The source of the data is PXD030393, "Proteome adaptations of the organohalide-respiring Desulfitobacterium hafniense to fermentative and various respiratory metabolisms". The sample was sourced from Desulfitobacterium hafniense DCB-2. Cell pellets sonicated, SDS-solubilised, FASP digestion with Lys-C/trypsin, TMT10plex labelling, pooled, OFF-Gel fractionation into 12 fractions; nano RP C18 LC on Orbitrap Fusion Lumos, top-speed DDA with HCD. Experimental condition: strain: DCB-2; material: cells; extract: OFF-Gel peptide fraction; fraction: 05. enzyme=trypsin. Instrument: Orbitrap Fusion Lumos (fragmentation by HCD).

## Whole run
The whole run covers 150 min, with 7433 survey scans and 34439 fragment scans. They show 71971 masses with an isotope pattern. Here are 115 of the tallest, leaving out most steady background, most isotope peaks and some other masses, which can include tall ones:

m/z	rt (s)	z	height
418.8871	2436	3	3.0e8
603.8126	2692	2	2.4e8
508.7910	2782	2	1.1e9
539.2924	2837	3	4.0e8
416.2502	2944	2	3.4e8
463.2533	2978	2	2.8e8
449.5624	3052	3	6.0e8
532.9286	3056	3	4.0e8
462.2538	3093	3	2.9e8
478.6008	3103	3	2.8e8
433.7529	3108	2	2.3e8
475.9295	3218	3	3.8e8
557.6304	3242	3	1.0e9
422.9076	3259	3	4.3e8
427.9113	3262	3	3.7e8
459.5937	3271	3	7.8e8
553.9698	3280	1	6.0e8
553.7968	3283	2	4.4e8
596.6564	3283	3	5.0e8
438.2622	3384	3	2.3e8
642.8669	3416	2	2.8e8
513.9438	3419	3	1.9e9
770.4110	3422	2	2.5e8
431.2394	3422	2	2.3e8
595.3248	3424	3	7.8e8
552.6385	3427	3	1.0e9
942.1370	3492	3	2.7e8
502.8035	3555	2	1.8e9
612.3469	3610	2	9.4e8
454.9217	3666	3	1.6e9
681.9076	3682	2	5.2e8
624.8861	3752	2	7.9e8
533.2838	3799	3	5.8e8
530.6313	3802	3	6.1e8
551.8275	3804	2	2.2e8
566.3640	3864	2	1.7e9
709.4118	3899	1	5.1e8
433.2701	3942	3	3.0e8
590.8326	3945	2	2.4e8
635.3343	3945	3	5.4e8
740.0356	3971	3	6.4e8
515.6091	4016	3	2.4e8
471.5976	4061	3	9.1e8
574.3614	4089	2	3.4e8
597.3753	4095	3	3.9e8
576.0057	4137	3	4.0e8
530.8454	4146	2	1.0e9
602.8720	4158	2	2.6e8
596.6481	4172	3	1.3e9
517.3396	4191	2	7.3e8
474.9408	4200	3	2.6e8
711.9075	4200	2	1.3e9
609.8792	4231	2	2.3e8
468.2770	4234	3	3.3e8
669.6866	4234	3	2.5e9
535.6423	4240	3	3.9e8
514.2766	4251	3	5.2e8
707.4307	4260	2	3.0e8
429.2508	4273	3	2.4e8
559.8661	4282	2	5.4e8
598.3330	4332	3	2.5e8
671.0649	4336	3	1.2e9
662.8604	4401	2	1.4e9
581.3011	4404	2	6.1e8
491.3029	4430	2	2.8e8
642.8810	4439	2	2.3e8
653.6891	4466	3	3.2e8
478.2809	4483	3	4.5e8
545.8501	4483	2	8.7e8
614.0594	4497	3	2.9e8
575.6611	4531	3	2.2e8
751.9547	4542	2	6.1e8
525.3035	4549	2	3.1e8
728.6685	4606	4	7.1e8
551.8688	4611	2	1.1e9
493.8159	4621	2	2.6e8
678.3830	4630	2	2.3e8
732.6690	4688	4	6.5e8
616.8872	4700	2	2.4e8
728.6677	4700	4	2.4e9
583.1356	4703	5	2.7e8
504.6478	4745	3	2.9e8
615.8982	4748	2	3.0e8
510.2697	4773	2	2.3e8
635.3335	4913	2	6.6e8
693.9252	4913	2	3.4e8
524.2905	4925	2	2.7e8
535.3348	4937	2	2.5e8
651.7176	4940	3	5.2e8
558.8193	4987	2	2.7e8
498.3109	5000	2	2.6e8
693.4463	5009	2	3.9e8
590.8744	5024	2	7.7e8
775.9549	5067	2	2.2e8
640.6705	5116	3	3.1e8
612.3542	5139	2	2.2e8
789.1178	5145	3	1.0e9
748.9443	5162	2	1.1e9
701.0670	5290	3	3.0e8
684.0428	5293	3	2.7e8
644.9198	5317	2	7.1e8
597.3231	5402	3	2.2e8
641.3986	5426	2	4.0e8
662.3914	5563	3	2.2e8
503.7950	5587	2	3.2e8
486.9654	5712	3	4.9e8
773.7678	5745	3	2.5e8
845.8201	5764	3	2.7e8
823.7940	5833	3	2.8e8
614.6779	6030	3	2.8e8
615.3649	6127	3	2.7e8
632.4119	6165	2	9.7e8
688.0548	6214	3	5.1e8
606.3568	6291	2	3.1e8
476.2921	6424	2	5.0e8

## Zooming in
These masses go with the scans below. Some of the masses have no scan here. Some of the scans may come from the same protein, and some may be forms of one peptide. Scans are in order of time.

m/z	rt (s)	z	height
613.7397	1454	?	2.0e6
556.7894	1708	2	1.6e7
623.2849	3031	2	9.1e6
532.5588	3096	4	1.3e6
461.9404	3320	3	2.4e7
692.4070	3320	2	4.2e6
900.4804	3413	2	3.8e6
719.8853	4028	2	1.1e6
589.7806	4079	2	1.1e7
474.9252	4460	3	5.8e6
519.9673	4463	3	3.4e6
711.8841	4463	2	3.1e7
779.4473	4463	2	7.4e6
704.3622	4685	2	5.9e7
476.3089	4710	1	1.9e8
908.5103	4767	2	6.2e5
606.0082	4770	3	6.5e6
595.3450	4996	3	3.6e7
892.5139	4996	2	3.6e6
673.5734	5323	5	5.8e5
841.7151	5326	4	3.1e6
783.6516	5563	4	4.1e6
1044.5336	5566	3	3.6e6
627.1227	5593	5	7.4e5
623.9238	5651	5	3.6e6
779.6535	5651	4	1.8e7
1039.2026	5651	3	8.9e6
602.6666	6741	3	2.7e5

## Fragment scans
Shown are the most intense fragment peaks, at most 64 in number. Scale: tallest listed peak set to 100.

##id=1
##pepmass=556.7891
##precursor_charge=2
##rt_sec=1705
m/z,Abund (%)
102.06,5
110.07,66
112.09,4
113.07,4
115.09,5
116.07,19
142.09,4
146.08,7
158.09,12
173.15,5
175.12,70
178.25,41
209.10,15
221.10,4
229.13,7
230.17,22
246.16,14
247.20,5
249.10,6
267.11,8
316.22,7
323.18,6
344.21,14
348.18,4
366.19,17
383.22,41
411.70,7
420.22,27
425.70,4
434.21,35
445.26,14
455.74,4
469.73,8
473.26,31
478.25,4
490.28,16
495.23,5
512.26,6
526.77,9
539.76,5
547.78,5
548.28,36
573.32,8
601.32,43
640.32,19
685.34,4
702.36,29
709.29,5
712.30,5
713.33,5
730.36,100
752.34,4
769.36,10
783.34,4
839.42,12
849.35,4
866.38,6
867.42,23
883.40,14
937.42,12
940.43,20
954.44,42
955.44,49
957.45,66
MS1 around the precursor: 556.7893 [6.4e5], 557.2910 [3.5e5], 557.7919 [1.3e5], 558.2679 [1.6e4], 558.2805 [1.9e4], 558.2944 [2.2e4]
What it could be:
1. [TMT6plex]-NEQEHAR (very high, 99%)
Protein: Rubrerythrin (Dhaf_2235, B8FSQ7)
Fragment ions: 102.06 immonium E, 110.07 immonium H, 112.09 immonium R-NH3, 158.09 y1-NH3, 175.12 y1, 209.10 internal HA, 229.13 y2-NH3, 230.17 cleaved tag, 246.16 y2, 249.10 internal EH-H2O, 267.11 internal EH, 316.22 a1, 344.21 b1, 366.19 y3-NH3, 383.22 y3, 425.70 b5-NH3++, 434.21 b5++, 445.26 a2, 469.73 b6++, 473.26 b2, 495.23 y4-NH3, 512.26 y4, 547.78 p-H2O++, 548.28 p-NH3++, 573.32 a3, 601.32 b3, 640.32 y5, 702.36 a4, 713.33 b4-NH3, 730.36 b4, 752.34 y6-NH3, 769.36 y6, 839.42 a5, 867.42 b5

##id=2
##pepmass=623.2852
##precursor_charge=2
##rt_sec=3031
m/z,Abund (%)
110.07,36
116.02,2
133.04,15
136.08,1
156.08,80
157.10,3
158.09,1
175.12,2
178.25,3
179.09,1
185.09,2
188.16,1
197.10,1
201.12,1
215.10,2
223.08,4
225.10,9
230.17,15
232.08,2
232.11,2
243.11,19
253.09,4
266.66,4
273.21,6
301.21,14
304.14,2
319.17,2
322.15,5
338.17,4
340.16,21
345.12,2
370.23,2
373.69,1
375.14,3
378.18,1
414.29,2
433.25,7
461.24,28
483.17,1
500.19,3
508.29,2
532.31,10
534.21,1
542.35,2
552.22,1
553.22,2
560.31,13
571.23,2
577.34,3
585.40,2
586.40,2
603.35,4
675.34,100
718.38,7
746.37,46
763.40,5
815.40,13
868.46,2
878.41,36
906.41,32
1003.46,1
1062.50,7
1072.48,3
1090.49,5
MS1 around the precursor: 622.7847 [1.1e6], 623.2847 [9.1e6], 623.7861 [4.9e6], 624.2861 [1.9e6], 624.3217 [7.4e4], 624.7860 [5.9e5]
What it could be:
1. [TMT6plex]-AC[Carbamidomethyl]VDAC[Carbamidomethyl]PSH (very high, 99%)
Protein: Rubrerythrin (Dhaf_2235, B8FSQ7)
Fragment ions: 110.07 immonium H, 133.04 immonium C(cam), 156.08 y1, 157.10 internal PS-CO, 185.09 internal PS, 215.10 internal VD, 225.10 y2-H2O, 230.17 cleaved tag, 232.08 internal AC[Carbamidomethyl], 243.11 y2, 273.21 a1, 301.21 b1, 322.15 y3-H2O, 340.16 y3, 345.12 internal C[Carbamidomethyl]PS, 375.14 internal C[Carbamidomethyl]VD, 433.25 a2, 461.24 b2, 500.19 y4, 532.31 a3, 553.22 y5-H2O, 560.31 b3, 571.23 y5, 675.34 b4, 718.38 a5, 746.37 b5, 878.41 a6, 906.41 b6, 1003.46 b7, 1062.50 a8, 1072.48 b8-H2O, 1090.49 b8

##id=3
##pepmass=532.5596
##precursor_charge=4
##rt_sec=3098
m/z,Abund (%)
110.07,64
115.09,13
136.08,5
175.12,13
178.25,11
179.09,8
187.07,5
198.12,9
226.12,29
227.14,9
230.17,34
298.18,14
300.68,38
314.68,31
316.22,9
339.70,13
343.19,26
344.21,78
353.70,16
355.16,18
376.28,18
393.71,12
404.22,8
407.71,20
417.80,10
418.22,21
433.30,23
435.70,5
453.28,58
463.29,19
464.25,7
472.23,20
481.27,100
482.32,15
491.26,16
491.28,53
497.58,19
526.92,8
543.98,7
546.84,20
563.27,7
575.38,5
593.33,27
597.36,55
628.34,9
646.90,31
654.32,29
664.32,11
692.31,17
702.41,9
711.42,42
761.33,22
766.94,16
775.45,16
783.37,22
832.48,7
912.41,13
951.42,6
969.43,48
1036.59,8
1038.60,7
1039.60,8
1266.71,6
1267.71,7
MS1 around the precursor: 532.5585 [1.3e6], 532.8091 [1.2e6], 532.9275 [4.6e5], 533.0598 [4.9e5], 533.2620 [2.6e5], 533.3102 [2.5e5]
What it could be:
1. [TMT6plex]-NHPQEVTEETK[TMT6plex]K[TMT6plex] (very high, 99%)
Protein: Lysine 2,3-aminomutase YodO family protein (Dhaf_1337, B8G275)
Fragment ions: 110.07 immonium H, 198.12 internal PQ-CO, 226.12 internal PQ, 230.17 cleaved tag, 316.22 a1, 344.21 b1, 353.70 b4++, 355.16 internal PQE, 376.28 y1, 417.80 y3++, 418.22 b5++, 453.28 a2, 464.25 b2-NH3, 481.27 b2, 482.32 y4++, 546.84 y5++, 597.36 y6++, 646.90 y7++, 702.41 y8-H2O++, 711.42 y8++, 766.94 y9-NH3++, 775.45 y9++

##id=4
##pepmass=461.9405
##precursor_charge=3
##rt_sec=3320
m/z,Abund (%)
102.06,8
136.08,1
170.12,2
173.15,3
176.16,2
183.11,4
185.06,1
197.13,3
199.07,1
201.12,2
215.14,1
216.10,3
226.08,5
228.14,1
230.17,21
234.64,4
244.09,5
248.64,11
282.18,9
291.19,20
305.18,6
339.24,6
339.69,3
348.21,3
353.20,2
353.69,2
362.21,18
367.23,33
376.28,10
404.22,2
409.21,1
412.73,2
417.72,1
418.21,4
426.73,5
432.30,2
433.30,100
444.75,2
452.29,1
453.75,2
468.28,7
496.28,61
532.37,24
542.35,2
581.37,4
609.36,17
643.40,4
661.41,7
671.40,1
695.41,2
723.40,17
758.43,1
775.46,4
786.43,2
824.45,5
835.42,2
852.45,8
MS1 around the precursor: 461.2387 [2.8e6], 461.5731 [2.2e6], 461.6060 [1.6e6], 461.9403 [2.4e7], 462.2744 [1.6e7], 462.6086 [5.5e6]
What it could be:
1. [TMT6plex]-HEINEVGK[TMT6plex] (very high, 99%)
Protein: Lysine 2,3-aminomutase YodO family protein (Dhaf_1337, B8G275)
Fragment ions: 102.06 immonium E, 216.10 internal NE-CO, 226.08 internal NE-H2O, 228.14 internal IN, 230.17 cleaved tag, 244.09 internal NE, 248.64 b2++, 305.18 b3++, 339.24 a1, 353.20 b4-H2O++, 353.69 b4-NH3++, 362.21 b4++, 367.23 b1, 376.28 y1, 417.72 b5-H2O++, 418.21 b5-NH3++, 426.73 b5++, 433.30 y2, 468.28 a2, 496.28 b2, 532.37 y3, 581.37 a3, 609.36 b3, 643.40 y4-H2O, 661.41 y4, 695.41 a4, 723.40 b4, 758.43 y5-NH3, 775.46 y5, 824.45 a5, 835.42 b5-NH3, 852.45 b5

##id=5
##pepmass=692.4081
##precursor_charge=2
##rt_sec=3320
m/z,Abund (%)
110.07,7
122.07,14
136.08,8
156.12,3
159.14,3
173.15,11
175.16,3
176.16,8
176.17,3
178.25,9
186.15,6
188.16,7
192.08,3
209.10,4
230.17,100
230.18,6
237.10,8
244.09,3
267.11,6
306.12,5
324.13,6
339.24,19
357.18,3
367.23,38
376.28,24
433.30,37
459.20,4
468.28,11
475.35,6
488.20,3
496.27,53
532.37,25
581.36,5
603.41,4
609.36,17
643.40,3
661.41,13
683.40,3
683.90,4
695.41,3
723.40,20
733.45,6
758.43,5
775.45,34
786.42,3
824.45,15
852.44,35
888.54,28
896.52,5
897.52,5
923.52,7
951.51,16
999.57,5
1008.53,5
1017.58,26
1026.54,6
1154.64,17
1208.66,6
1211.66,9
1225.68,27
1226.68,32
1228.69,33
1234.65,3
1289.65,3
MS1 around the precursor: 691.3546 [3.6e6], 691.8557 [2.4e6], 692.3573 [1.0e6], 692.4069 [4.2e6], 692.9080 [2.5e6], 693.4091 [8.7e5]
Same neutral mass as scan 4, in a different charge state and at about the same time. Recurring here: scan 4's b3, b4, b5, y1, y2, y3, y4 and y5.
What it could be:
1. [TMT6plex]-HEINEVGK[TMT6plex] (very high, 99%)
Protein: Lysine 2,3-aminomutase YodO family protein (Dhaf_1337, B8G275)
Fragment ions: 110.07 immonium H, 230.17 cleaved tag, 244.09 internal NE, 339.24 a1, 357.18 internal EIN, 367.23 b1, 376.28 y1, 433.30 y2, 468.28 a2, 496.27 b2, 532.37 y3, 581.36 a3, 609.36 b3, 643.40 y4-H2O, 661.41 y4, 683.40 p-H2O++, 683.90 p-NH3++, 695.41 a4, 723.40 b4, 758.43 y5-NH3, 775.45 y5, 824.45 a5, 852.44 b5, 888.54 y6, 923.52 a6, 951.51 b6, 999.57 y7-H2O, 1008.53 b7, 1017.58 y7

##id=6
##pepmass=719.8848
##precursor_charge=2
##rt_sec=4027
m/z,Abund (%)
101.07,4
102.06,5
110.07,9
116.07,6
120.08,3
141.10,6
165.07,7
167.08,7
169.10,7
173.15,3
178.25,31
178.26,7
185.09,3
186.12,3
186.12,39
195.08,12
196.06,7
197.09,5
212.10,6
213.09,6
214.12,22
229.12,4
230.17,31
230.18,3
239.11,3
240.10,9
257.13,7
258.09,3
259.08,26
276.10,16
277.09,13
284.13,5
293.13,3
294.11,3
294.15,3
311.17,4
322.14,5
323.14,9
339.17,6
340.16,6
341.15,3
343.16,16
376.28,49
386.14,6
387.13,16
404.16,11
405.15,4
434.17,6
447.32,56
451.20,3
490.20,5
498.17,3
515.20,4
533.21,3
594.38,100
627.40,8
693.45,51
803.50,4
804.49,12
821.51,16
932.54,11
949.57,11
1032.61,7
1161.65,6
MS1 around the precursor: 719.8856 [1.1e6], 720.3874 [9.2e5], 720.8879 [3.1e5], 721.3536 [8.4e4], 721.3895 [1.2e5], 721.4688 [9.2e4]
What it could be:
1. NVEM[Oxidation]QQVFAK[TMT6plex] (very high, 99%)
Protein: Rubrerythrin (Dhaf_2235, B8FSQ7)
Fragment ions: 101.07 immonium Q, 102.06 immonium E, 120.08 immonium F, 186.12 a2, 197.09 b2-NH3, 214.12 b2, 229.12 internal VE, 230.17 cleaved tag, 257.13 internal QQ, 259.08 internal EM[Oxidation]-H2O, 276.10 internal M[Oxidation]Q, 277.09 internal EM[Oxidation], 343.16 b3, 376.28 y1, 387.13 internal EM[Oxidation]Q-H2O, 404.16 internal M[Oxidation]QQ, 405.15 internal EM[Oxidation]Q, 447.32 y2, 490.20 b4, 533.21 internal EM[Oxidation]QQ, 594.38 y3, 693.45 y4, 804.49 y5-NH3, 821.51 y5, 932.54 y6-NH3, 949.57 y6, 1032.61 y7-CH4SO, 1161.65 y8-CH4SO

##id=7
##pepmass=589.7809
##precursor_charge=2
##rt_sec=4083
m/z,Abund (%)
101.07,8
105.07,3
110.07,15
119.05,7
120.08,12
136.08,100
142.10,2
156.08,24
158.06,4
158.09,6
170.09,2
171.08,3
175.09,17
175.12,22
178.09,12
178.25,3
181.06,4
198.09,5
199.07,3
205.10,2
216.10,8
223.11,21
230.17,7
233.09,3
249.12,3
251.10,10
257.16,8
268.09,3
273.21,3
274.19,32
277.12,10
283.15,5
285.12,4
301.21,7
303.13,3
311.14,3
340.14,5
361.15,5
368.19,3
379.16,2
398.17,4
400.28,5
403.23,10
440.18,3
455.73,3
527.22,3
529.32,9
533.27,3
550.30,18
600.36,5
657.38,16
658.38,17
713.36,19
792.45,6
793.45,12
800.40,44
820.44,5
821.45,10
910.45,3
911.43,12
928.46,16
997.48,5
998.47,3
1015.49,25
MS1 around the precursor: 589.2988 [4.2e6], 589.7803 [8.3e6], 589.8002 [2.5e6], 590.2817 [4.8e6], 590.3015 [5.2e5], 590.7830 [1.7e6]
What it could be:
1. YSQSYFEVR (very high, 99%)
Protein: Rubrerythrin (Dhaf_2235, B8FSQ7)
Fragment ions: 101.07 immonium Q, 120.08 immonium F, 136.08 immonium Y, 158.09 y1-NH3, 175.12 y1, 198.09 internal SQ-H2O, 216.10 internal SQ, 223.11 a2, 233.09 b2-H2O, 249.12 internal FE-CO, 251.10 b2, 257.16 y2-NH3, 274.19 y2, 277.12 internal FE, 283.15 internal YF-CO, 285.12 internal SQS-H2O, 303.13 internal SQS, 311.14 internal YF, 361.15 b3-H2O, 379.16 b3, 398.17 internal SYF, 403.23 y3, 440.18 internal YFE, 455.73 y7-H2O++, 527.22 internal SYFE, 533.27 y4-NH3, 550.30 y4, 713.36 y5, 800.40 y6, 910.45 y7-H2O, 911.43 y7-NH3, 928.46 y7, 997.48 y8-H2O, 998.47 y8-NH3, 1015.49 y8

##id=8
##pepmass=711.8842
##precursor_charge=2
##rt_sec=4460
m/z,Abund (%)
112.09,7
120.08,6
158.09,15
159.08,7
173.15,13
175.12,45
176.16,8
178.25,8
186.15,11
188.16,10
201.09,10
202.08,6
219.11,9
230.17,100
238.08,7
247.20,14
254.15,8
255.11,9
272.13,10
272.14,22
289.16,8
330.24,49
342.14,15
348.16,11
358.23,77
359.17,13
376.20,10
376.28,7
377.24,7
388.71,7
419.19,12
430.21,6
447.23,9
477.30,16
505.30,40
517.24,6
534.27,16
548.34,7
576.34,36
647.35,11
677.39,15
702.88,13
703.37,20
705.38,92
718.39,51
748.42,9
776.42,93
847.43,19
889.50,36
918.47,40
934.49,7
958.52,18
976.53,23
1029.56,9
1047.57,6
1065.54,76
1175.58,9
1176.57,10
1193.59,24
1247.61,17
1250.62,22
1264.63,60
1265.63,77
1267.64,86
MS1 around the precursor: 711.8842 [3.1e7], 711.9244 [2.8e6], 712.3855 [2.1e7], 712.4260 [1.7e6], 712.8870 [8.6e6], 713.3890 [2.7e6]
What it could be:
1. [TMT6plex]-QFAEALSASNR (very high, 99%)
Protein: Rubrerythrin (Dhaf_2235, B8FSQ7)
Fragment ions: 112.09 immonium R-NH3, 120.08 immonium F, 158.09 y1-NH3, 159.08 internal SA, 175.12 y1, 201.09 internal AE, 202.08 internal SN, 219.11 internal FA, 230.17 cleaved tag, 272.13 internal AEA, 272.14 y2-NH3, 289.16 y2, 330.24 a1, 348.16 internal FAE, 358.23 b1, 359.17 y3-NH3, 376.20 y3, 419.19 internal FAEA, 430.21 y4-NH3, 447.23 y4, 477.30 a2, 505.30 b2, 517.24 y5-NH3, 534.27 y5, 548.34 a3, 576.34 b3, 647.35 y6, 677.39 a4, 702.88 p-H2O++, 703.37 p-NH3++, 705.38 b4, 718.39 y7, 748.42 a5, 776.42 b5, 847.43 y8, 889.50 b6, 918.47 y9, 958.52 b7-H2O, 976.53 b7, 1029.56 b8-H2O, 1047.57 b8, 1065.54 y10

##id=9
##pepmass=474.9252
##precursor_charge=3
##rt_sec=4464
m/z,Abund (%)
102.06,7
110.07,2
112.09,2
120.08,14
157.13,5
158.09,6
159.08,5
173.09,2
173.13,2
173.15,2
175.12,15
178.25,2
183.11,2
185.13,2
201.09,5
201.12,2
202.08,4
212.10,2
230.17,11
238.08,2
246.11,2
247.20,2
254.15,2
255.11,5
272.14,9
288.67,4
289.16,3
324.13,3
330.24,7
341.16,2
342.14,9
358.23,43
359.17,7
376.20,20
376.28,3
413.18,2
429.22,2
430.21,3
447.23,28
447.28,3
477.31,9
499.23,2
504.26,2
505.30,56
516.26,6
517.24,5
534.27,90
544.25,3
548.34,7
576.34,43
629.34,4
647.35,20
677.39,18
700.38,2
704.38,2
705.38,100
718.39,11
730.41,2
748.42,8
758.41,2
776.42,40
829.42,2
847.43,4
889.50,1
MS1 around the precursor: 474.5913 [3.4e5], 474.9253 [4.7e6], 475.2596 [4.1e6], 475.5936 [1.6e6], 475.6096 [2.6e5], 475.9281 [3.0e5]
The same neutral mass as scan 8, at another charge and at about the same time. The peaks in common include scan 8's y1, y2, y3, y4, y5, y6, y7 and y8.
What it could be:
1. [TMT6plex]-QFAEALSASNR (very high, 99%)
Protein: Rubrerythrin (Dhaf_2235, B8FSQ7)
Fragment ions: 102.06 immonium E, 112.09 immonium R-NH3, 120.08 immonium F, 157.13 internal AL-CO, 158.09 y1-NH3, 159.08 internal SA, 173.09 internal AE-CO, 173.13 internal LS-CO, 175.12 y1, 183.11 internal LS-H2O, 185.13 internal AL, 201.09 internal AE, 201.12 internal LS, 202.08 internal SN, 230.17 cleaved tag, 246.11 internal SAS, 272.14 y2-NH3, 289.16 y2, 330.24 a1, 358.23 b1, 359.17 y3-NH3, 376.20 y3, 429.22 y4-H2O, 430.21 y4-NH3, 447.23 y4, 477.31 a2, 505.30 b2, 516.26 y5-H2O, 517.24 y5-NH3, 534.27 y5, 548.34 a3, 576.34 b3, 629.34 y6-H2O, 647.35 y6, 677.39 a4, 700.38 y7-H2O, 705.38 b4, 718.39 y7, 748.42 a5, 758.41 b5-H2O, 776.42 b5, 829.42 y8-H2O, 847.43 y8, 889.50 b6

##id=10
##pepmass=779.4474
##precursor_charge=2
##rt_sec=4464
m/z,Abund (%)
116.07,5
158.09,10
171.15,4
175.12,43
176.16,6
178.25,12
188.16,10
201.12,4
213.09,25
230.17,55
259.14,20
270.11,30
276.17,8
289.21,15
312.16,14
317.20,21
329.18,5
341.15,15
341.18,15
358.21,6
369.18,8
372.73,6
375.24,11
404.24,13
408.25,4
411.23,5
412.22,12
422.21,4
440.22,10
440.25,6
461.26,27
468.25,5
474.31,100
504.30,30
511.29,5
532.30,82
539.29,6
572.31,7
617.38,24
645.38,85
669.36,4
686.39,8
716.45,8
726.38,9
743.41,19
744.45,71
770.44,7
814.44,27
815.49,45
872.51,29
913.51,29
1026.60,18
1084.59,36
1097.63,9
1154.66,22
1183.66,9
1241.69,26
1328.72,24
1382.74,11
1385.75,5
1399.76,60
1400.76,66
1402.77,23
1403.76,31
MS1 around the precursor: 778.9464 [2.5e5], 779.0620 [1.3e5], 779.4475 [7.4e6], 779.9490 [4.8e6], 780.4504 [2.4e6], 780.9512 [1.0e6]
What it could be:
1. [TMT6plex]-SSGAIVAGPDVVTR (very high, 99%)
Protein: Ribonuclease J (rnj, B8FQY7)
Fragment ions: 158.09 y1-NH3, 175.12 y1, 201.12 internal VT, 213.09 internal PD, 230.17 cleaved tag, 259.14 y2-NH3, 270.11 internal GPD, 276.17 y2, 289.21 a1, 312.16 internal PDV, 317.20 b1, 329.18 internal SGAI, 341.15 internal AGPD, 358.21 y3-NH3, 369.18 internal GPDV, 375.24 y3, 404.24 b2, 411.23 internal PDVV, 461.26 b3, 474.31 y4, 504.30 a4, 532.30 b4, 572.31 y5-NH3, 617.38 a5, 645.38 b5, 669.36 y6-NH3, 686.39 y6, 716.45 a6, 726.38 y7-NH3, 743.41 y7, 744.45 b6, 770.44 p-H2O++, 814.44 y8, 815.49 b7, 872.51 b8, 913.51 y9, 1026.60 y10, 1084.59 b10, 1097.63 y11, 1154.66 y12, 1183.66 b11, 1241.69 y13

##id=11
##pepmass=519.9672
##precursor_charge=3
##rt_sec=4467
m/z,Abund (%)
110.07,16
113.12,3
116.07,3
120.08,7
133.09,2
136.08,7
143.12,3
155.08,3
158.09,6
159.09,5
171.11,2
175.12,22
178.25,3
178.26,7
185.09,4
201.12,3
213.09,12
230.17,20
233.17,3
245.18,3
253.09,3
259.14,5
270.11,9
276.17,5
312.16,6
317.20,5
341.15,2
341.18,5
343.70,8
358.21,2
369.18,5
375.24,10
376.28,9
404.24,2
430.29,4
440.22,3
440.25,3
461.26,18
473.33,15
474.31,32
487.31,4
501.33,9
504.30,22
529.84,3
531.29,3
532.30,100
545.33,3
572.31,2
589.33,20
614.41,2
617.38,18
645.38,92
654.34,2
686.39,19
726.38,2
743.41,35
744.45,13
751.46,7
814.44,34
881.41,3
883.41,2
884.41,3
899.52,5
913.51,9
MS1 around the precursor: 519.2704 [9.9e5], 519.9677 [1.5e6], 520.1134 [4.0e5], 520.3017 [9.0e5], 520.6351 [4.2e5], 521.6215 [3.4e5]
Same neutral mass as scan 10, at another charge and at about the same time. Recurring here: that scan's y1, y2, y3, y4, y6, y7, y8 and y9.
What it could be:
1. [TMT6plex]-SSGAIVAGPDVVTR (very high, 99%)
Protein: Ribonuclease J (rnj, B8FQY7)
Fragment ions: 143.12 internal VA-CO, 155.08 internal GP, 158.09 y1-NH3, 171.11 internal VA, 175.12 y1, 185.09 internal PD-CO, 201.12 internal VT, 213.09 internal PD, 230.17 cleaved tag, 259.14 y2-NH3, 270.11 internal GPD, 276.17 y2, 312.16 internal PDV, 317.20 b1, 341.15 internal AGPD, 343.70 y6++, 358.21 y3-NH3, 369.18 internal GPDV, 375.24 y3, 404.24 b2, 461.26 b3, 474.31 y4, 504.30 a4, 532.30 b4, 572.31 y5-NH3, 589.33 y5, 617.38 a5, 645.38 b5, 686.39 y6, 726.38 y7-NH3, 743.41 y7, 744.45 b6, 814.44 y8, 913.51 y9

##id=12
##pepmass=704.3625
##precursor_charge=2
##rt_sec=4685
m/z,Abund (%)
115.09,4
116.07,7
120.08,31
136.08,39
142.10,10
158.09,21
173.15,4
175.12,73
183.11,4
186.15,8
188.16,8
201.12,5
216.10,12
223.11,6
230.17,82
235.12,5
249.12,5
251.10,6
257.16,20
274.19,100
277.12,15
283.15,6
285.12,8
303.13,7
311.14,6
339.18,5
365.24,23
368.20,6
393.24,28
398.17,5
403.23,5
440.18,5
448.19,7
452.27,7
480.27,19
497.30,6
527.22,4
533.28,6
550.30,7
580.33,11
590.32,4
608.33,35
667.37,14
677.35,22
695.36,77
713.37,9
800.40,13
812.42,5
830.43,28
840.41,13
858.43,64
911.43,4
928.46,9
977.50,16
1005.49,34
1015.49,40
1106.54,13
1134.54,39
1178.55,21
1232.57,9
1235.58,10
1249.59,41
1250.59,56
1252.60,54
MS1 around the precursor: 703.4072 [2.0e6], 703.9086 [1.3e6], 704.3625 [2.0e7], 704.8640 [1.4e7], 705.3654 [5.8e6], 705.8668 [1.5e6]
Relative to scan 7, the neutral mass is about 229.16 Da heavier. The peaks in common include scan 7's y1, y2, y3, y4, y5, y6, y7 and y8. Moved by the same mass: scan 7's b2 to 480.27, b3 to 608.33.
What it could be:
1. [TMT6plex]-YSQSYFEVR (very high, 99%)
Protein: Rubrerythrin (Dhaf_2235, B8FSQ7)
Fragment ions: 120.08 immonium F, 136.08 immonium Y, 158.09 y1-NH3, 175.12 y1, 216.10 internal SQ, 223.11 internal SY-CO, 230.17 cleaved tag, 249.12 internal FE-CO, 251.10 internal SY, 257.16 y2-NH3, 274.19 y2, 277.12 internal FE, 283.15 internal YF-CO, 285.12 internal SQS-H2O, 303.13 internal SQS, 311.14 internal YF, 365.24 a1, 393.24 b1, 398.17 internal SYF, 403.23 y3, 440.18 internal YFE, 452.27 a2, 480.27 b2, 527.22 internal SYFE, 533.28 y4-NH3, 550.30 y4, 580.33 a3, 590.32 b3-H2O, 608.33 b3, 667.37 a4, 677.35 b4-H2O, 695.36 b4, 713.37 y5, 800.40 y6, 830.43 a5, 840.41 b5-H2O, 858.43 b5, 911.43 y7-NH3, 928.46 y7, 977.50 a6, 1005.49 b6, 1015.49 y8, 1106.54 a7, 1134.54 b7

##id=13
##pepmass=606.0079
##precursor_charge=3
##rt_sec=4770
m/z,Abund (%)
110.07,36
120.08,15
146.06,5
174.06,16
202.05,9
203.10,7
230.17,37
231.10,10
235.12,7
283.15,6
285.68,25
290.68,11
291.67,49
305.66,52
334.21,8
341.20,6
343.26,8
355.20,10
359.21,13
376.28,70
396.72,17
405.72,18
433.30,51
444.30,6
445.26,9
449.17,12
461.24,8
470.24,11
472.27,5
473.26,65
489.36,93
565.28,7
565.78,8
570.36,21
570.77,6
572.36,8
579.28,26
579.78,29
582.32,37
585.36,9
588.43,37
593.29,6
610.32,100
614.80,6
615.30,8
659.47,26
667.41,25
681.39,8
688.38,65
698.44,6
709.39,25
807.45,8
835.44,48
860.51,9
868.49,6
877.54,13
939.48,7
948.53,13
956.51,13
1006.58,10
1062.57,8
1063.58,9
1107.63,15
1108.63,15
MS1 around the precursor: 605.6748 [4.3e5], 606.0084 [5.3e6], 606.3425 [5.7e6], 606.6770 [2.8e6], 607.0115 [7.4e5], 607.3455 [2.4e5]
What it could be:
1. [TMT6plex]-ENHVTEW[Dioxidation]AVLK[TMT6plex] (high, 90%)
Protein: Ribonuclease J (rnj, B8FQY7)
Fragment ions: 110.07 immonium H, 203.10 internal TE-CO, 230.17 cleaved tag, 231.10 internal TE, 305.66 b3++, 355.20 b4++, 359.21 b1, 376.28 y1, 396.72 b5-H2O++, 405.72 b5++, 445.26 a2, 449.17 internal TEW[Dioxidation], 461.24 b6-H2O++, 470.24 b6++, 473.26 b2, 489.36 y2, 579.28 b7++, 579.78 b7++ M+1, 582.32 a3, 588.43 y3, 593.29 b3-NH3, 610.32 b3, 614.80 b8++, 615.30 b8++ M+1, 659.47 y4, 681.39 a4, 709.39 b4, 860.51 y5-NH3, 877.54 y5, 939.48 b6, 1006.58 y6, 1107.63 y7, 1108.63 y7 M+1

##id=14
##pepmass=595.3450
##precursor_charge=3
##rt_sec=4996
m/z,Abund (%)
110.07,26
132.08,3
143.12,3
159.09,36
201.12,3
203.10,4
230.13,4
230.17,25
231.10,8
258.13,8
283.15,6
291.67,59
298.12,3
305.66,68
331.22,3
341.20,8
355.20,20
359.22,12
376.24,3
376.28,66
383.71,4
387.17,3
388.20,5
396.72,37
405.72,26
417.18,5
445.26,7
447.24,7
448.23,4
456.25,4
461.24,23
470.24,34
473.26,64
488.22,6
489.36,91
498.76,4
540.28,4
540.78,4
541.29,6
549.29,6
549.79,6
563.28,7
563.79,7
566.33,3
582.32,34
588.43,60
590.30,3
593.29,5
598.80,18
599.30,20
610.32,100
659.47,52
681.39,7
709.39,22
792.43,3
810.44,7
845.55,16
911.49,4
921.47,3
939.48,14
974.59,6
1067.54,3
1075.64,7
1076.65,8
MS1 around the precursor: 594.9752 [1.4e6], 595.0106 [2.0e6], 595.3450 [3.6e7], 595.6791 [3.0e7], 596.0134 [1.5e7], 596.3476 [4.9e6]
Relative to scan 13, the neutral mass is about 31.99 Da lighter. Recurring here: scan 13's b4++, b5++, b6, b6++, y1, y2, y3 and y4. Moved by the same mass, divided by the ion's charge: scan 13's b7++ to 563.28, b8++ to 598.80, y5 to 845.55, y6 to 974.59, y7 to 1075.64.
What it could be:
1. [TMT6plex]-ENHVTEWAVLK[TMT6plex] (very high, 99%)
Protein: Ribonuclease J (rnj, B8FQY7)
Fragment ions: 110.07 immonium H, 159.09 immonium W, 201.12 internal VT, 203.10 internal TE-CO, 230.13 internal WA-CO, 230.17 cleaved tag, 231.10 internal TE, 258.13 internal WA, 305.66 b3++, 331.22 a1, 355.20 b4++, 359.22 b1, 376.28 y1, 387.17 internal EWA, 396.72 b5-H2O++, 405.72 b5++, 417.18 internal TEW, 445.26 a2, 461.24 b6-H2O++, 470.24 b6++, 473.26 b2, 488.22 internal TEWA, 489.36 y2, 563.28 b7++, 563.79 b7++ M+1, 582.32 a3, 588.43 y3, 593.29 b3-NH3, 598.80 b8++, 599.30 b8++ M+1, 610.32 b3, 659.47 y4, 681.39 a4, 709.39 b4, 792.43 b5-H2O, 810.44 b5, 845.55 y5, 911.49 a6, 921.47 b6-H2O, 939.48 b6, 974.59 y6, 1075.64 y7, 1076.65 y7 M+1

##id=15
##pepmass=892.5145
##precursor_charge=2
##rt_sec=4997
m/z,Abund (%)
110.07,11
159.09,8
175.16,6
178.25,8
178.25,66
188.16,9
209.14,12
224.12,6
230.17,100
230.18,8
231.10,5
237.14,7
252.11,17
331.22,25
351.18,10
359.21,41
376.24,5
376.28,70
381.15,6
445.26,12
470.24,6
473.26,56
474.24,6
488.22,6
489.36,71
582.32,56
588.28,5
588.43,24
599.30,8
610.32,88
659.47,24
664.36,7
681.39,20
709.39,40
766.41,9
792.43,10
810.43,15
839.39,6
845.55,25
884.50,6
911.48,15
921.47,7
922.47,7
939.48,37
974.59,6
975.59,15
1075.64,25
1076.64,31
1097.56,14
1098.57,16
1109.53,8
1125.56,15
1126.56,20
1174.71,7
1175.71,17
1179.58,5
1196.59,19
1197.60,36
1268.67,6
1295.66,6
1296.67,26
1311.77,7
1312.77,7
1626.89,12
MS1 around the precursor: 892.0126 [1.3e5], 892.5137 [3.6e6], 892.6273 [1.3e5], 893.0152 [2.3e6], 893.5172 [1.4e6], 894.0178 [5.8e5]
Same neutral mass as scan 14, in a different charge state and at about the same time. Shared peaks include that scan's b6++, y1, y2, y3, y4, y5, y6 and y7.
What it could be:
1. [TMT6plex]-ENHVTEWAVLK[TMT6plex] (very high, 99%)
Protein: Ribonuclease J (rnj, B8FQY7)
Fragment ions: 110.07 immonium H, 159.09 immonium W, 209.14 internal HV-CO, 224.12 internal NH-CO, 230.17 cleaved tag, 231.10 internal TE, 237.14 internal HV, 252.11 internal NH, 331.22 a1, 351.18 internal NHV, 359.21 b1, 376.28 y1, 445.26 a2, 470.24 b6++, 473.26 b2, 488.22 internal TEWA, 489.36 y2, 582.32 a3, 588.43 y3, 610.32 b3, 659.47 y4, 681.39 a4, 709.39 b4, 792.43 b5-H2O, 810.43 b5, 845.55 y5, 911.48 a6, 921.47 b6-H2O, 922.47 b6-H2O M+1, 939.48 b6, 974.59 y6, 1075.64 y7, 1076.64 y7 M+1, 1097.56 a7, 1098.57 a7 M+1, 1125.56 b7, 1126.56 b7 M+1, 1174.71 y8, 1196.59 b8, 1295.66 b9, 1311.77 y9, 1312.77 y9 M+1

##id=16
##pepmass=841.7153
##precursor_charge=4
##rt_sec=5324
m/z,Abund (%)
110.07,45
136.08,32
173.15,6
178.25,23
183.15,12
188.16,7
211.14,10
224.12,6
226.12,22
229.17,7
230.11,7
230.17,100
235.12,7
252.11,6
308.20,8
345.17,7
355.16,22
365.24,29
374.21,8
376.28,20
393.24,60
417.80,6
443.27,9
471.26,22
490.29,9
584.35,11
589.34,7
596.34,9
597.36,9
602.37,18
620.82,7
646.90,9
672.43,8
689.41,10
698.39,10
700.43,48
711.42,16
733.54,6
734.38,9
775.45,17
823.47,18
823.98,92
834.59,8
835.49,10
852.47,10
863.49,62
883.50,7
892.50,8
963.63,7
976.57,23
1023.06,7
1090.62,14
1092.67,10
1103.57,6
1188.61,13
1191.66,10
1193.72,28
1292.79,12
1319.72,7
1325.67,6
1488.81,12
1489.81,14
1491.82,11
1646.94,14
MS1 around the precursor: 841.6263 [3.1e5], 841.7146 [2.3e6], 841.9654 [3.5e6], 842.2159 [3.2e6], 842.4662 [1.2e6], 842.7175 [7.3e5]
Against scan 3, the neutral mass is about 1236.62 Da heavier. The peaks in common include that scan's y1, y3++, y6++, y7++, y8++ and y9++.
What it could be:
1. [TMT6plex]-YPPLYINTQFNHPQEVTEETK[TMT6plex]K[TMT6plex] (very high, 99%)
Protein: Lysine 2,3-aminomutase YodO family protein (Dhaf_1337, B8G275)
Fragment ions: 110.07 immonium H, 136.08 immonium Y, 183.15 internal PL-CO, 211.14 internal PL, 224.12 internal NH-CO, 226.12 internal PQ, 230.11 internal TQ, 230.17 cleaved tag, 235.12 internal HP, 252.11 internal NH, 308.20 internal PPL, 355.16 internal PQE, 365.24 a1, 374.21 internal PLY, 376.28 y1, 393.24 b1, 417.80 y3++, 471.26 internal PPLY, 490.29 b2, 584.35 internal PPLYI, 597.36 y6++, 646.90 y7++, 672.43 a4, 698.39 internal PPLYIN, 700.43 b4, 711.42 y8++, 733.54 y2, 775.45 y9++, 823.98 y10++, 834.59 y3, 835.49 a5, 863.49 b5, 883.50 y11-H2O++, 892.50 y11++, 963.63 y4, 976.57 b6, 1023.06 y13++, 1090.62 b7, 1092.67 y5, 1191.66 b8, 1193.72 y6, 1292.79 y7, 1319.72 b9, 1646.94 y10

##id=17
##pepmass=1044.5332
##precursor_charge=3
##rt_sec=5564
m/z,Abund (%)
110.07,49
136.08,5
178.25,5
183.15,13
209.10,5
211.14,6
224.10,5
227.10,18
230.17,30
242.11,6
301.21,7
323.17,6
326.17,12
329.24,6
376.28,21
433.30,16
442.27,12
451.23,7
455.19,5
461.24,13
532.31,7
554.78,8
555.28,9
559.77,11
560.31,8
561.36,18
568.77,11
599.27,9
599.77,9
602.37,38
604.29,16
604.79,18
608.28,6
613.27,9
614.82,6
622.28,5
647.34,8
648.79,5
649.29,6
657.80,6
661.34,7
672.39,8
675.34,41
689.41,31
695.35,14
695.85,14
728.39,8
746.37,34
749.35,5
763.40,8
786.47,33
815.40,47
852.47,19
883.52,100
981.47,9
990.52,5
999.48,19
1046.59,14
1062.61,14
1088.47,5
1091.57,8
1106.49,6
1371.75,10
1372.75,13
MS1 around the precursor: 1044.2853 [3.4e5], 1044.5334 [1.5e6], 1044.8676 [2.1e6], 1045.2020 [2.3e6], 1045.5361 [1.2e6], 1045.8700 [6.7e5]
Against scan 2, the neutral mass is about 1886.02 Da heavier. Recurring here: that scan's b1, b2, b3, b4 and b5.
What it could be:
1. [TMT6plex]-AC[Carbamidomethyl]VDAC[Carbamidomethyl]P[Oxidation]SHAISFVPEVYPPQQGK[TMT6plex] (moderate, 75%)
2. other (very low, 25%)
Protein: Rubrerythrin (Dhaf_2235, B8FSQ7), if the peptide is right
Fragment ions: 110.07 immonium H, 136.08 immonium Y, 209.10 internal HA, 227.10 internal PE, 230.17 cleaved tag, 301.21 b1, 323.17 internal PPQ, 326.17 internal VPE, 376.28 y1, 433.30 y2, 442.27 y6++, 451.23 internal PPQQ, 461.24 b2, 532.31 a3, 560.31 b3, 561.36 y3, 613.27 b9-H2O++, 622.28 b9++, 647.34 a4, 648.79 b10-H2O++, 649.29 b10-H2O++ M+1, 657.80 b10++, 672.39 y4-NH3, 675.34 b4, 746.37 b5, 786.47 y5, 883.52 y6, 1046.59 y7, 1088.47 b8-H2O, 1106.49 b8, 1371.75 y10, 1372.75 y10 M+1

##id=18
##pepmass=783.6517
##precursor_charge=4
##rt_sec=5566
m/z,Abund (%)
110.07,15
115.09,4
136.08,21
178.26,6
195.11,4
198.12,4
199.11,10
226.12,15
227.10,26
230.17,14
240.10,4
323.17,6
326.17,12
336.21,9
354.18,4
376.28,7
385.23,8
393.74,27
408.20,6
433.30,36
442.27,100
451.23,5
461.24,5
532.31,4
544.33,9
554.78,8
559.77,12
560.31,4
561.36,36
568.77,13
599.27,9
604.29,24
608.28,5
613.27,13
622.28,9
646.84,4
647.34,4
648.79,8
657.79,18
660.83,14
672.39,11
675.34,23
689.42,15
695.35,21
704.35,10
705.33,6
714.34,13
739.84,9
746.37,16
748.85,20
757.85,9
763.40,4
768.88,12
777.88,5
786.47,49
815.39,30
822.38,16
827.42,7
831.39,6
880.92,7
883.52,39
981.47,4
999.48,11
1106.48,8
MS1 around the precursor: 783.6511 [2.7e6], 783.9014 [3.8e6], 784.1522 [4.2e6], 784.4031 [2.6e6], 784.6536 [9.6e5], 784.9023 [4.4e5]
Compared with scan 2, the neutral mass is about 1886.02 Da heavier. Shared peaks include scan 2's b2, b3, b4 and b5.
What it could be:
1. [TMT6plex]-AC[Carbamidomethyl]VDAC[Carbamidomethyl]P[Oxidation]SHAISFVPEVYPPQQGK[TMT6plex] (moderate, 65%)
2. [TMT6plex]-AC[Carbamidomethyl]VDAC[Carbamidomethyl]PSH[Oxidation]AISFVPEVYPPQQGK[TMT6plex] (very low, 5%)
3. other (very low, 30%)
These differ only in where the modification sits.
Protein: Rubrerythrin (Dhaf_2235, B8FSQ7), if the peptide is right
Fragment ions under the best match: 110.07 immonium H, 136.08 immonium Y, 195.11 internal PP, 198.12 internal PQ-CO, 199.11 internal PE-CO, 226.12 internal PQ, 227.10 internal PE, 230.17 cleaved tag, 323.17 internal PPQ, 326.17 internal VPE, 354.18 internal PQQ, 376.28 y1, 385.23 y5-NH3++, 393.74 y5++, 433.30 y2, 442.27 y6++, 451.23 internal PPQQ, 461.24 b2, 532.31 a3, 544.33 y3-NH3, 560.31 b3, 561.36 y3, 613.27 b9-H2O++, 622.28 b9++, 647.34 a4, 648.79 b10-H2O++, 657.79 b10++, 672.39 y4-NH3, 675.34 b4, 689.42 y4, 705.33 b11-H2O++, 714.34 b11++, 746.37 b5, 748.85 b12-H2O++, 757.85 b12++, 786.47 y5, 822.38 b13-H2O++, 831.39 b13++, 880.92 b14++, 883.52 y6, 1106.48 b8

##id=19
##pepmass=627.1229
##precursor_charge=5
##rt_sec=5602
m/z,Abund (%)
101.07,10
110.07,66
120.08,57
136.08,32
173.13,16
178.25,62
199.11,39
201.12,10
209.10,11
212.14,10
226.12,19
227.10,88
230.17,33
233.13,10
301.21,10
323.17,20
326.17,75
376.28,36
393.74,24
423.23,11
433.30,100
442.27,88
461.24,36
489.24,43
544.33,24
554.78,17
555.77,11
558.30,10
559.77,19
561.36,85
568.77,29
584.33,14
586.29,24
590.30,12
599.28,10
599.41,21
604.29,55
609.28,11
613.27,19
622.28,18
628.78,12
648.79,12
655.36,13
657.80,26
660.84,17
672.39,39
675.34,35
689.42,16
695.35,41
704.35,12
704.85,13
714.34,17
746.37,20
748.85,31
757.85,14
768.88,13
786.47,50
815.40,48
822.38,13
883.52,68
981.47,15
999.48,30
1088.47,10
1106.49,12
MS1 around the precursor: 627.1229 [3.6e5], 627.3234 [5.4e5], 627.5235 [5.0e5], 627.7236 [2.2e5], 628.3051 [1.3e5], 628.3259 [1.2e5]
Against scan 2, this peptide measures about 1886.02 Da heavier. The peaks in common include scan 2's b1, b2, b4 and b5.
What it could be:
1. [TMT6plex]-AC[Carbamidomethyl]VDAC[Carbamidomethyl]P[Oxidation]SHAISFVPEVYPPQQGK[TMT6plex] (moderate, 70%)
2. other (very low, 30%)
Protein: Rubrerythrin (Dhaf_2235, B8FSQ7), if the peptide is right
Fragment ions: 101.07 immonium Q, 110.07 immonium H, 120.08 immonium F, 136.08 immonium Y, 173.13 internal IS-CO, 199.11 internal PE-CO, 201.12 internal IS, 209.10 internal HA, 226.12 internal PQ, 227.10 internal PE, 230.17 cleaved tag, 301.21 b1, 323.17 internal PPQ, 326.17 internal VPE, 376.28 y1, 393.74 y5++, 433.30 y2, 442.27 y6++, 461.24 b2, 489.24 internal PEVY, 544.33 y3-NH3, 561.36 y3, 586.29 internal PEVYP, 613.27 b9-H2O++, 622.28 b9++, 648.79 b10-H2O++, 657.80 b10++, 672.39 y4-NH3, 675.34 b4, 689.42 y4, 714.34 b11++, 746.37 b5, 748.85 b12-H2O++, 757.85 b12++, 786.47 y5, 822.38 b13-H2O++, 883.52 y6, 1088.47 b8-H2O, 1106.49 b8

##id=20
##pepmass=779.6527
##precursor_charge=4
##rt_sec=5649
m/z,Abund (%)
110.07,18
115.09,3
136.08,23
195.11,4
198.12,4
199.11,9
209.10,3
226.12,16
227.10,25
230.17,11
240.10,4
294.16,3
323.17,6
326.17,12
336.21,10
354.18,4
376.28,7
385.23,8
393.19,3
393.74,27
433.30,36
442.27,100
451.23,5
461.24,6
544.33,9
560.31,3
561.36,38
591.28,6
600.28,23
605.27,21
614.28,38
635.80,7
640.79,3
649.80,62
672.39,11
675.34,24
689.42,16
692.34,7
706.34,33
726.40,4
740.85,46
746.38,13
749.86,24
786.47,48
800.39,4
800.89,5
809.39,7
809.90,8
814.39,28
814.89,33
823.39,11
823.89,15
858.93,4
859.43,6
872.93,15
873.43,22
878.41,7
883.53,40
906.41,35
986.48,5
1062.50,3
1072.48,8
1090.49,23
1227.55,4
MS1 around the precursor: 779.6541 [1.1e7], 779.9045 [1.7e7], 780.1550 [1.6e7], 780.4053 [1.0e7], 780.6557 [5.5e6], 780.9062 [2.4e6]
Against scan 2, the neutral mass is about 1870.03 Da heavier. The peaks in common include scan 2's b2, b3, b4, b5, b6 and b8.
What it could be:
1. [TMT6plex]-AC[Carbamidomethyl]VDAC[Carbamidomethyl]PSHAISFVPEVYPPQQGK[TMT6plex] (very high, 99%)
Protein: Rubrerythrin (Dhaf_2235, B8FSQ7)
Fragment ions: 110.07 immonium H, 136.08 immonium Y, 195.11 internal PP, 198.12 internal PQ-CO, 199.11 internal PE-CO, 209.10 internal HA, 226.12 internal PQ, 227.10 internal PE, 230.17 cleaved tag, 323.17 internal PPQ, 326.17 internal VPE, 354.18 internal PQQ, 376.28 y1, 385.23 y5-NH3++, 393.19 internal PSHA, 393.74 y5++, 433.30 y2, 442.27 y6++, 451.23 internal PPQQ, 461.24 b2, 544.33 y3-NH3, 560.31 b3, 561.36 y3, 605.27 b9-H2O++, 614.28 b9++, 640.79 b10-H2O++, 649.80 b10++, 672.39 y4-NH3, 675.34 b4, 689.42 y4, 706.34 b11++, 740.85 b12-H2O++, 746.38 b5, 749.86 b12++, 786.47 y5, 814.39 b13-H2O++, 814.89 b13-H2O++ M+1, 823.39 b13++, 823.89 b13++ M+1, 872.93 b14++, 873.43 b14++ M+1, 878.41 a6, 883.53 y6, 906.41 b6, 1062.50 a8, 1072.48 b8-H2O, 1090.49 b8, 1227.55 b9

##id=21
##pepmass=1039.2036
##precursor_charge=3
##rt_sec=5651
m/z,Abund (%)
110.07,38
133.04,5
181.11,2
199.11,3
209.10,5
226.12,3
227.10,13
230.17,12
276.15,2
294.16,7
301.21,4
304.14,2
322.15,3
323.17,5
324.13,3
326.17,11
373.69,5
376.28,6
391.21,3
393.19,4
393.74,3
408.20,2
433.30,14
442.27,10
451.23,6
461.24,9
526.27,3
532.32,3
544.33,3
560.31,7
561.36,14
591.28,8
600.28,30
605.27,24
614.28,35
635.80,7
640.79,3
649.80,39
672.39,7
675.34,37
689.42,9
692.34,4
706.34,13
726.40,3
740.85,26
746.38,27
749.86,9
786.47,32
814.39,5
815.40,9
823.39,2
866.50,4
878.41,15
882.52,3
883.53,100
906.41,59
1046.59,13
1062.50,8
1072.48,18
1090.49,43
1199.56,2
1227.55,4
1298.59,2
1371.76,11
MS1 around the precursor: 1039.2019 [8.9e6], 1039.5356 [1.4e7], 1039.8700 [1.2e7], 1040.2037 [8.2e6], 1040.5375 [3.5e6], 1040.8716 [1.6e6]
The same neutral mass as scan 20, in a different charge state and at about the same time. The peaks in common include that scan's y1, y2, y3, y4, y5, y5++, y6 and y6++.
What it could be:
1. [TMT6plex]-AC[Carbamidomethyl]VDAC[Carbamidomethyl]PSHAISFVPEVYPPQQGK[TMT6plex] (very high, 99%)
Protein: Rubrerythrin (Dhaf_2235, B8FSQ7)
Fragment ions: 110.07 immonium H, 133.04 immonium C(cam), 181.11 internal HA-CO, 199.11 internal PE-CO, 209.10 internal HA, 226.12 internal PQ, 227.10 internal PE, 230.17 cleaved tag, 301.21 b1, 304.14 internal PSH-H2O, 322.15 internal PSH, 323.17 internal PPQ, 326.17 internal VPE, 376.28 y1, 393.19 internal PSHA, 393.74 y5++, 433.30 y2, 442.27 y6++, 451.23 internal PPQQ, 461.24 b2, 532.32 a3, 544.33 y3-NH3, 560.31 b3, 561.36 y3, 605.27 b9-H2O++, 614.28 b9++, 640.79 b10-H2O++, 649.80 b10++, 672.39 y4-NH3, 675.34 b4, 689.42 y4, 706.34 b11++, 740.85 b12-H2O++, 746.38 b5, 749.86 b12++, 786.47 y5, 814.39 b13-H2O++, 823.39 b13++, 866.50 y6-NH3, 878.41 a6, 883.53 y6, 906.41 b6, 1046.59 y7, 1062.50 a8, 1072.48 b8-H2O, 1090.49 b8, 1199.56 a9, 1227.55 b9, 1298.59 b10, 1371.76 y10

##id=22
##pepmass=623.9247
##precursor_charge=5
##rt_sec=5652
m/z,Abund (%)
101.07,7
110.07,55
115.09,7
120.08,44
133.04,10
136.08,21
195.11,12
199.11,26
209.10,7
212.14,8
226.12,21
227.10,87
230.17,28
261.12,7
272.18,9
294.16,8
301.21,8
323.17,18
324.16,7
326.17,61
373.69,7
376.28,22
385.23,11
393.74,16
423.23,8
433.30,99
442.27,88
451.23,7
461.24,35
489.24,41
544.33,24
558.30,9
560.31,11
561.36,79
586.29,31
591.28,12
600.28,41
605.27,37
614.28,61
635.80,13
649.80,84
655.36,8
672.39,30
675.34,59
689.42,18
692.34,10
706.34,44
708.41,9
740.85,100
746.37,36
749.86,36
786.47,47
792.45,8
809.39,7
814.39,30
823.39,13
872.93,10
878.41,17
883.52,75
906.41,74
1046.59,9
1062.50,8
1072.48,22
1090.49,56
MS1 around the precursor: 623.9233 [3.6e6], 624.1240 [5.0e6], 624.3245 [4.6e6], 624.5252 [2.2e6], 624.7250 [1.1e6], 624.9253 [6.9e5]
Same neutral mass as scan 21, at another charge and at about the same time. Shared peaks include scan 21's y2, y3, y4, y5, y5++, y6, y6++ and y7.
What it could be:
1. [TMT6plex]-AC[Carbamidomethyl]VDAC[Carbamidomethyl]PSHAISFVPEVYPPQQGK[TMT6plex] (very high, 99%)
Protein: Rubrerythrin (Dhaf_2235, B8FSQ7)
Fragment ions: 101.07 immonium Q, 110.07 immonium H, 120.08 immonium F, 133.04 immonium C(cam), 136.08 immonium Y, 195.11 internal PP, 199.11 internal PE-CO, 209.10 internal HA, 226.12 internal PQ, 227.10 internal PE, 230.17 cleaved tag, 261.12 internal YP, 301.21 b1, 323.17 internal PPQ, 326.17 internal VPE, 376.28 y1, 385.23 y5-NH3++, 393.74 y5++, 433.30 y2, 442.27 y6++, 451.23 internal PPQQ, 461.24 b2, 489.24 internal PEVY, 544.33 y3-NH3, 560.31 b3, 561.36 y3, 586.29 internal PEVYP, 605.27 b9-H2O++, 614.28 b9++, 649.80 b10++, 672.39 y4-NH3, 675.34 b4, 689.42 y4, 706.34 b11++, 740.85 b12-H2O++, 746.37 b5, 749.86 b12++, 786.47 y5, 814.39 b13-H2O++, 823.39 b13++, 872.93 b14++, 878.41 a6, 883.52 y6, 906.41 b6, 1046.59 y7, 1062.50 a8, 1072.48 b8-H2O, 1090.49 b8

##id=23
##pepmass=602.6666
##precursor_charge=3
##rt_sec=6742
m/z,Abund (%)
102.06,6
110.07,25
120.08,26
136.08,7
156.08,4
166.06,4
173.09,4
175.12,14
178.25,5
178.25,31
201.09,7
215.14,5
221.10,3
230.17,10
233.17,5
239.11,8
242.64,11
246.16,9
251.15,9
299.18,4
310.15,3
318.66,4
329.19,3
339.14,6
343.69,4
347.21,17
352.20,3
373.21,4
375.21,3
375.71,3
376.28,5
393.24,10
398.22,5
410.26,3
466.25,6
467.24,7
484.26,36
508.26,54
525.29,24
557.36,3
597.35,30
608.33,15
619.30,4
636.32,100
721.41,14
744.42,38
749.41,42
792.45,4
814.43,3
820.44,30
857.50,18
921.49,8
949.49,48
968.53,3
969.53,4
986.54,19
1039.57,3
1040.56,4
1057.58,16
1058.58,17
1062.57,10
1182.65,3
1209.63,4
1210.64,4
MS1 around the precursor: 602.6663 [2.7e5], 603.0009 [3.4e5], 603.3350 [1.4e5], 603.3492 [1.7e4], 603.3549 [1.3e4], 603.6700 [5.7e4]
What it could be:
1. [TMT6plex]-YDQIAELFLHTAR (very high, 99%)
Protein: Rubrerythrin (Dhaf_2235, B8FSQ7)
Fragment ions: 102.06 immonium E, 110.07 immonium H, 120.08 immonium F, 136.08 immonium Y, 173.09 internal TA, 175.12 y1, 201.09 internal AE, 221.10 internal HT-H2O, 230.17 cleaved tag, 239.11 internal HT, 242.64 y4++, 246.16 y2, 251.15 internal LH, 299.18 y5++, 310.15 internal HTA, 329.19 y3-H2O, 347.21 y3, 352.20 internal LHT, 393.24 b1, 398.22 internal FLH, 466.25 y4-H2O, 467.24 y4-NH3, 484.26 y4, 508.26 b2, 597.35 y5, 608.33 a3, 619.30 b3-NH3, 636.32 b3, 721.41 a4, 744.42 y6, 749.41 b4, 792.45 a5, 820.44 b5, 857.50 y7, 921.49 a6, 949.49 b6, 968.53 y8-H2O, 969.53 y8-H2O M+1, 986.54 y8, 1039.57 y9-H2O, 1040.56 y9-NH3, 1057.58 y9, 1058.58 y9 M+1, 1062.57 b7, 1209.63 b8, 1210.64 b8 M+1

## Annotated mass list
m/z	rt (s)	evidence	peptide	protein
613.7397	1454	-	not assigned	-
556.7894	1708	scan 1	[TMT6plex]-NEQEHAR	Rubrerythrin (B8FSQ7)
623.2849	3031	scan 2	[TMT6plex]-AC[Carbamidomethyl]VDAC[Carbamidomethyl]PSH	Rubrerythrin (B8FSQ7)
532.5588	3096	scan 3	[TMT6plex]-NHPQEVTEETK[TMT6plex]K[TMT6plex]	Lysine 2,3-aminomutase YodO family protein (B8G275)
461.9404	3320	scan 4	[TMT6plex]-HEINEVGK[TMT6plex]	Lysine 2,3-aminomutase YodO family protein (B8G275)
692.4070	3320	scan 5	[TMT6plex]-HEINEVGK[TMT6plex]	Lysine 2,3-aminomutase YodO family protein (B8G275)
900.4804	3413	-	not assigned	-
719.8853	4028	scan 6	NVEM[Oxidation]QQVFAK[TMT6plex]	Rubrerythrin (B8FSQ7)
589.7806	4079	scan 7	YSQSYFEVR	Rubrerythrin (B8FSQ7)
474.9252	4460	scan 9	[TMT6plex]-QFAEALSASNR	Rubrerythrin (B8FSQ7)
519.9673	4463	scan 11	[TMT6plex]-SSGAIVAGPDVVTR	rnj
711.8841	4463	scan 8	[TMT6plex]-QFAEALSASNR	Rubrerythrin (B8FSQ7)
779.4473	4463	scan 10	[TMT6plex]-SSGAIVAGPDVVTR	rnj
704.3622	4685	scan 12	[TMT6plex]-YSQSYFEVR	Rubrerythrin (B8FSQ7)
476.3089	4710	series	probably an ethoxylated polymer, one of a series with steps of C2H4O	-
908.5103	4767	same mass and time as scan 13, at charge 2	[TMT6plex]-ENHVTEW[Dioxidation]AVLK[TMT6plex]	rnj
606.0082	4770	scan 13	[TMT6plex]-ENHVTEW[Dioxidation]AVLK[TMT6plex]	rnj
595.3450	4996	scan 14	[TMT6plex]-ENHVTEWAVLK[TMT6plex]	rnj
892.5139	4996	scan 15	[TMT6plex]-ENHVTEWAVLK[TMT6plex]	rnj
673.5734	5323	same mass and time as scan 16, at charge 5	[TMT6plex]-YPPLYINTQFNHPQEVTEETK[TMT6plex]K[TMT6plex]	Lysine 2,3-aminomutase YodO family protein (B8G275)
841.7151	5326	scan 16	[TMT6plex]-YPPLYINTQFNHPQEVTEETK[TMT6plex]K[TMT6plex]	Lysine 2,3-aminomutase YodO family protein (B8G275)
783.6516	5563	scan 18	[TMT6plex]-AC[Carbamidomethyl]VDAC[Carbamidomethyl]P[Oxidation]SHAISFVPEVYPPQQGK[TMT6plex] (uncertain)	Rubrerythrin (B8FSQ7), if the peptide is right
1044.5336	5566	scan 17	[TMT6plex]-AC[Carbamidomethyl]VDAC[Carbamidomethyl]P[Oxidation]SHAISFVPEVYPPQQGK[TMT6plex] (uncertain)	Rubrerythrin (B8FSQ7), if the peptide is right
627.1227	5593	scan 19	[TMT6plex]-AC[Carbamidomethyl]VDAC[Carbamidomethyl]P[Oxidation]SHAISFVPEVYPPQQGK[TMT6plex] (uncertain)	Rubrerythrin (B8FSQ7), if the peptide is right
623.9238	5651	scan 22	[TMT6plex]-AC[Carbamidomethyl]VDAC[Carbamidomethyl]PSHAISFVPEVYPPQQGK[TMT6plex]	Rubrerythrin (B8FSQ7)
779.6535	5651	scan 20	[TMT6plex]-AC[Carbamidomethyl]VDAC[Carbamidomethyl]PSHAISFVPEVYPPQQGK[TMT6plex]	Rubrerythrin (B8FSQ7)
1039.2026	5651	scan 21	[TMT6plex]-AC[Carbamidomethyl]VDAC[Carbamidomethyl]PSHAISFVPEVYPPQQGK[TMT6plex]	Rubrerythrin (B8FSQ7)
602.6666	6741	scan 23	[TMT6plex]-YDQIAELFLHTAR	Rubrerythrin (B8FSQ7)

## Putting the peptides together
- Scans 1, 2, 6, 7, 8, 9, 12, 20, 21, 22 and 23: 7 peptides of Rubrerythrin (Dhaf_2235, B8FSQ7). These scans cover residues 43-66, 102-112, 253-272, 342-351 and 380-388 of its 392 residues. Scans 17, 18 and 19 may belong here too.
- Scans 3, 4, 5 and 16: 3 peptides of Lysine 2,3-aminomutase YodO family protein (Dhaf_1337, B8G275). These scans cover residues 92-99 and 267-288 of its 413 residues.
- Scans 10, 11, 13, 14 and 15: 2 peptides of Ribonuclease J (rnj, B8FQY7). These scans cover residues 474-487 and 515-525 of its 554 residues.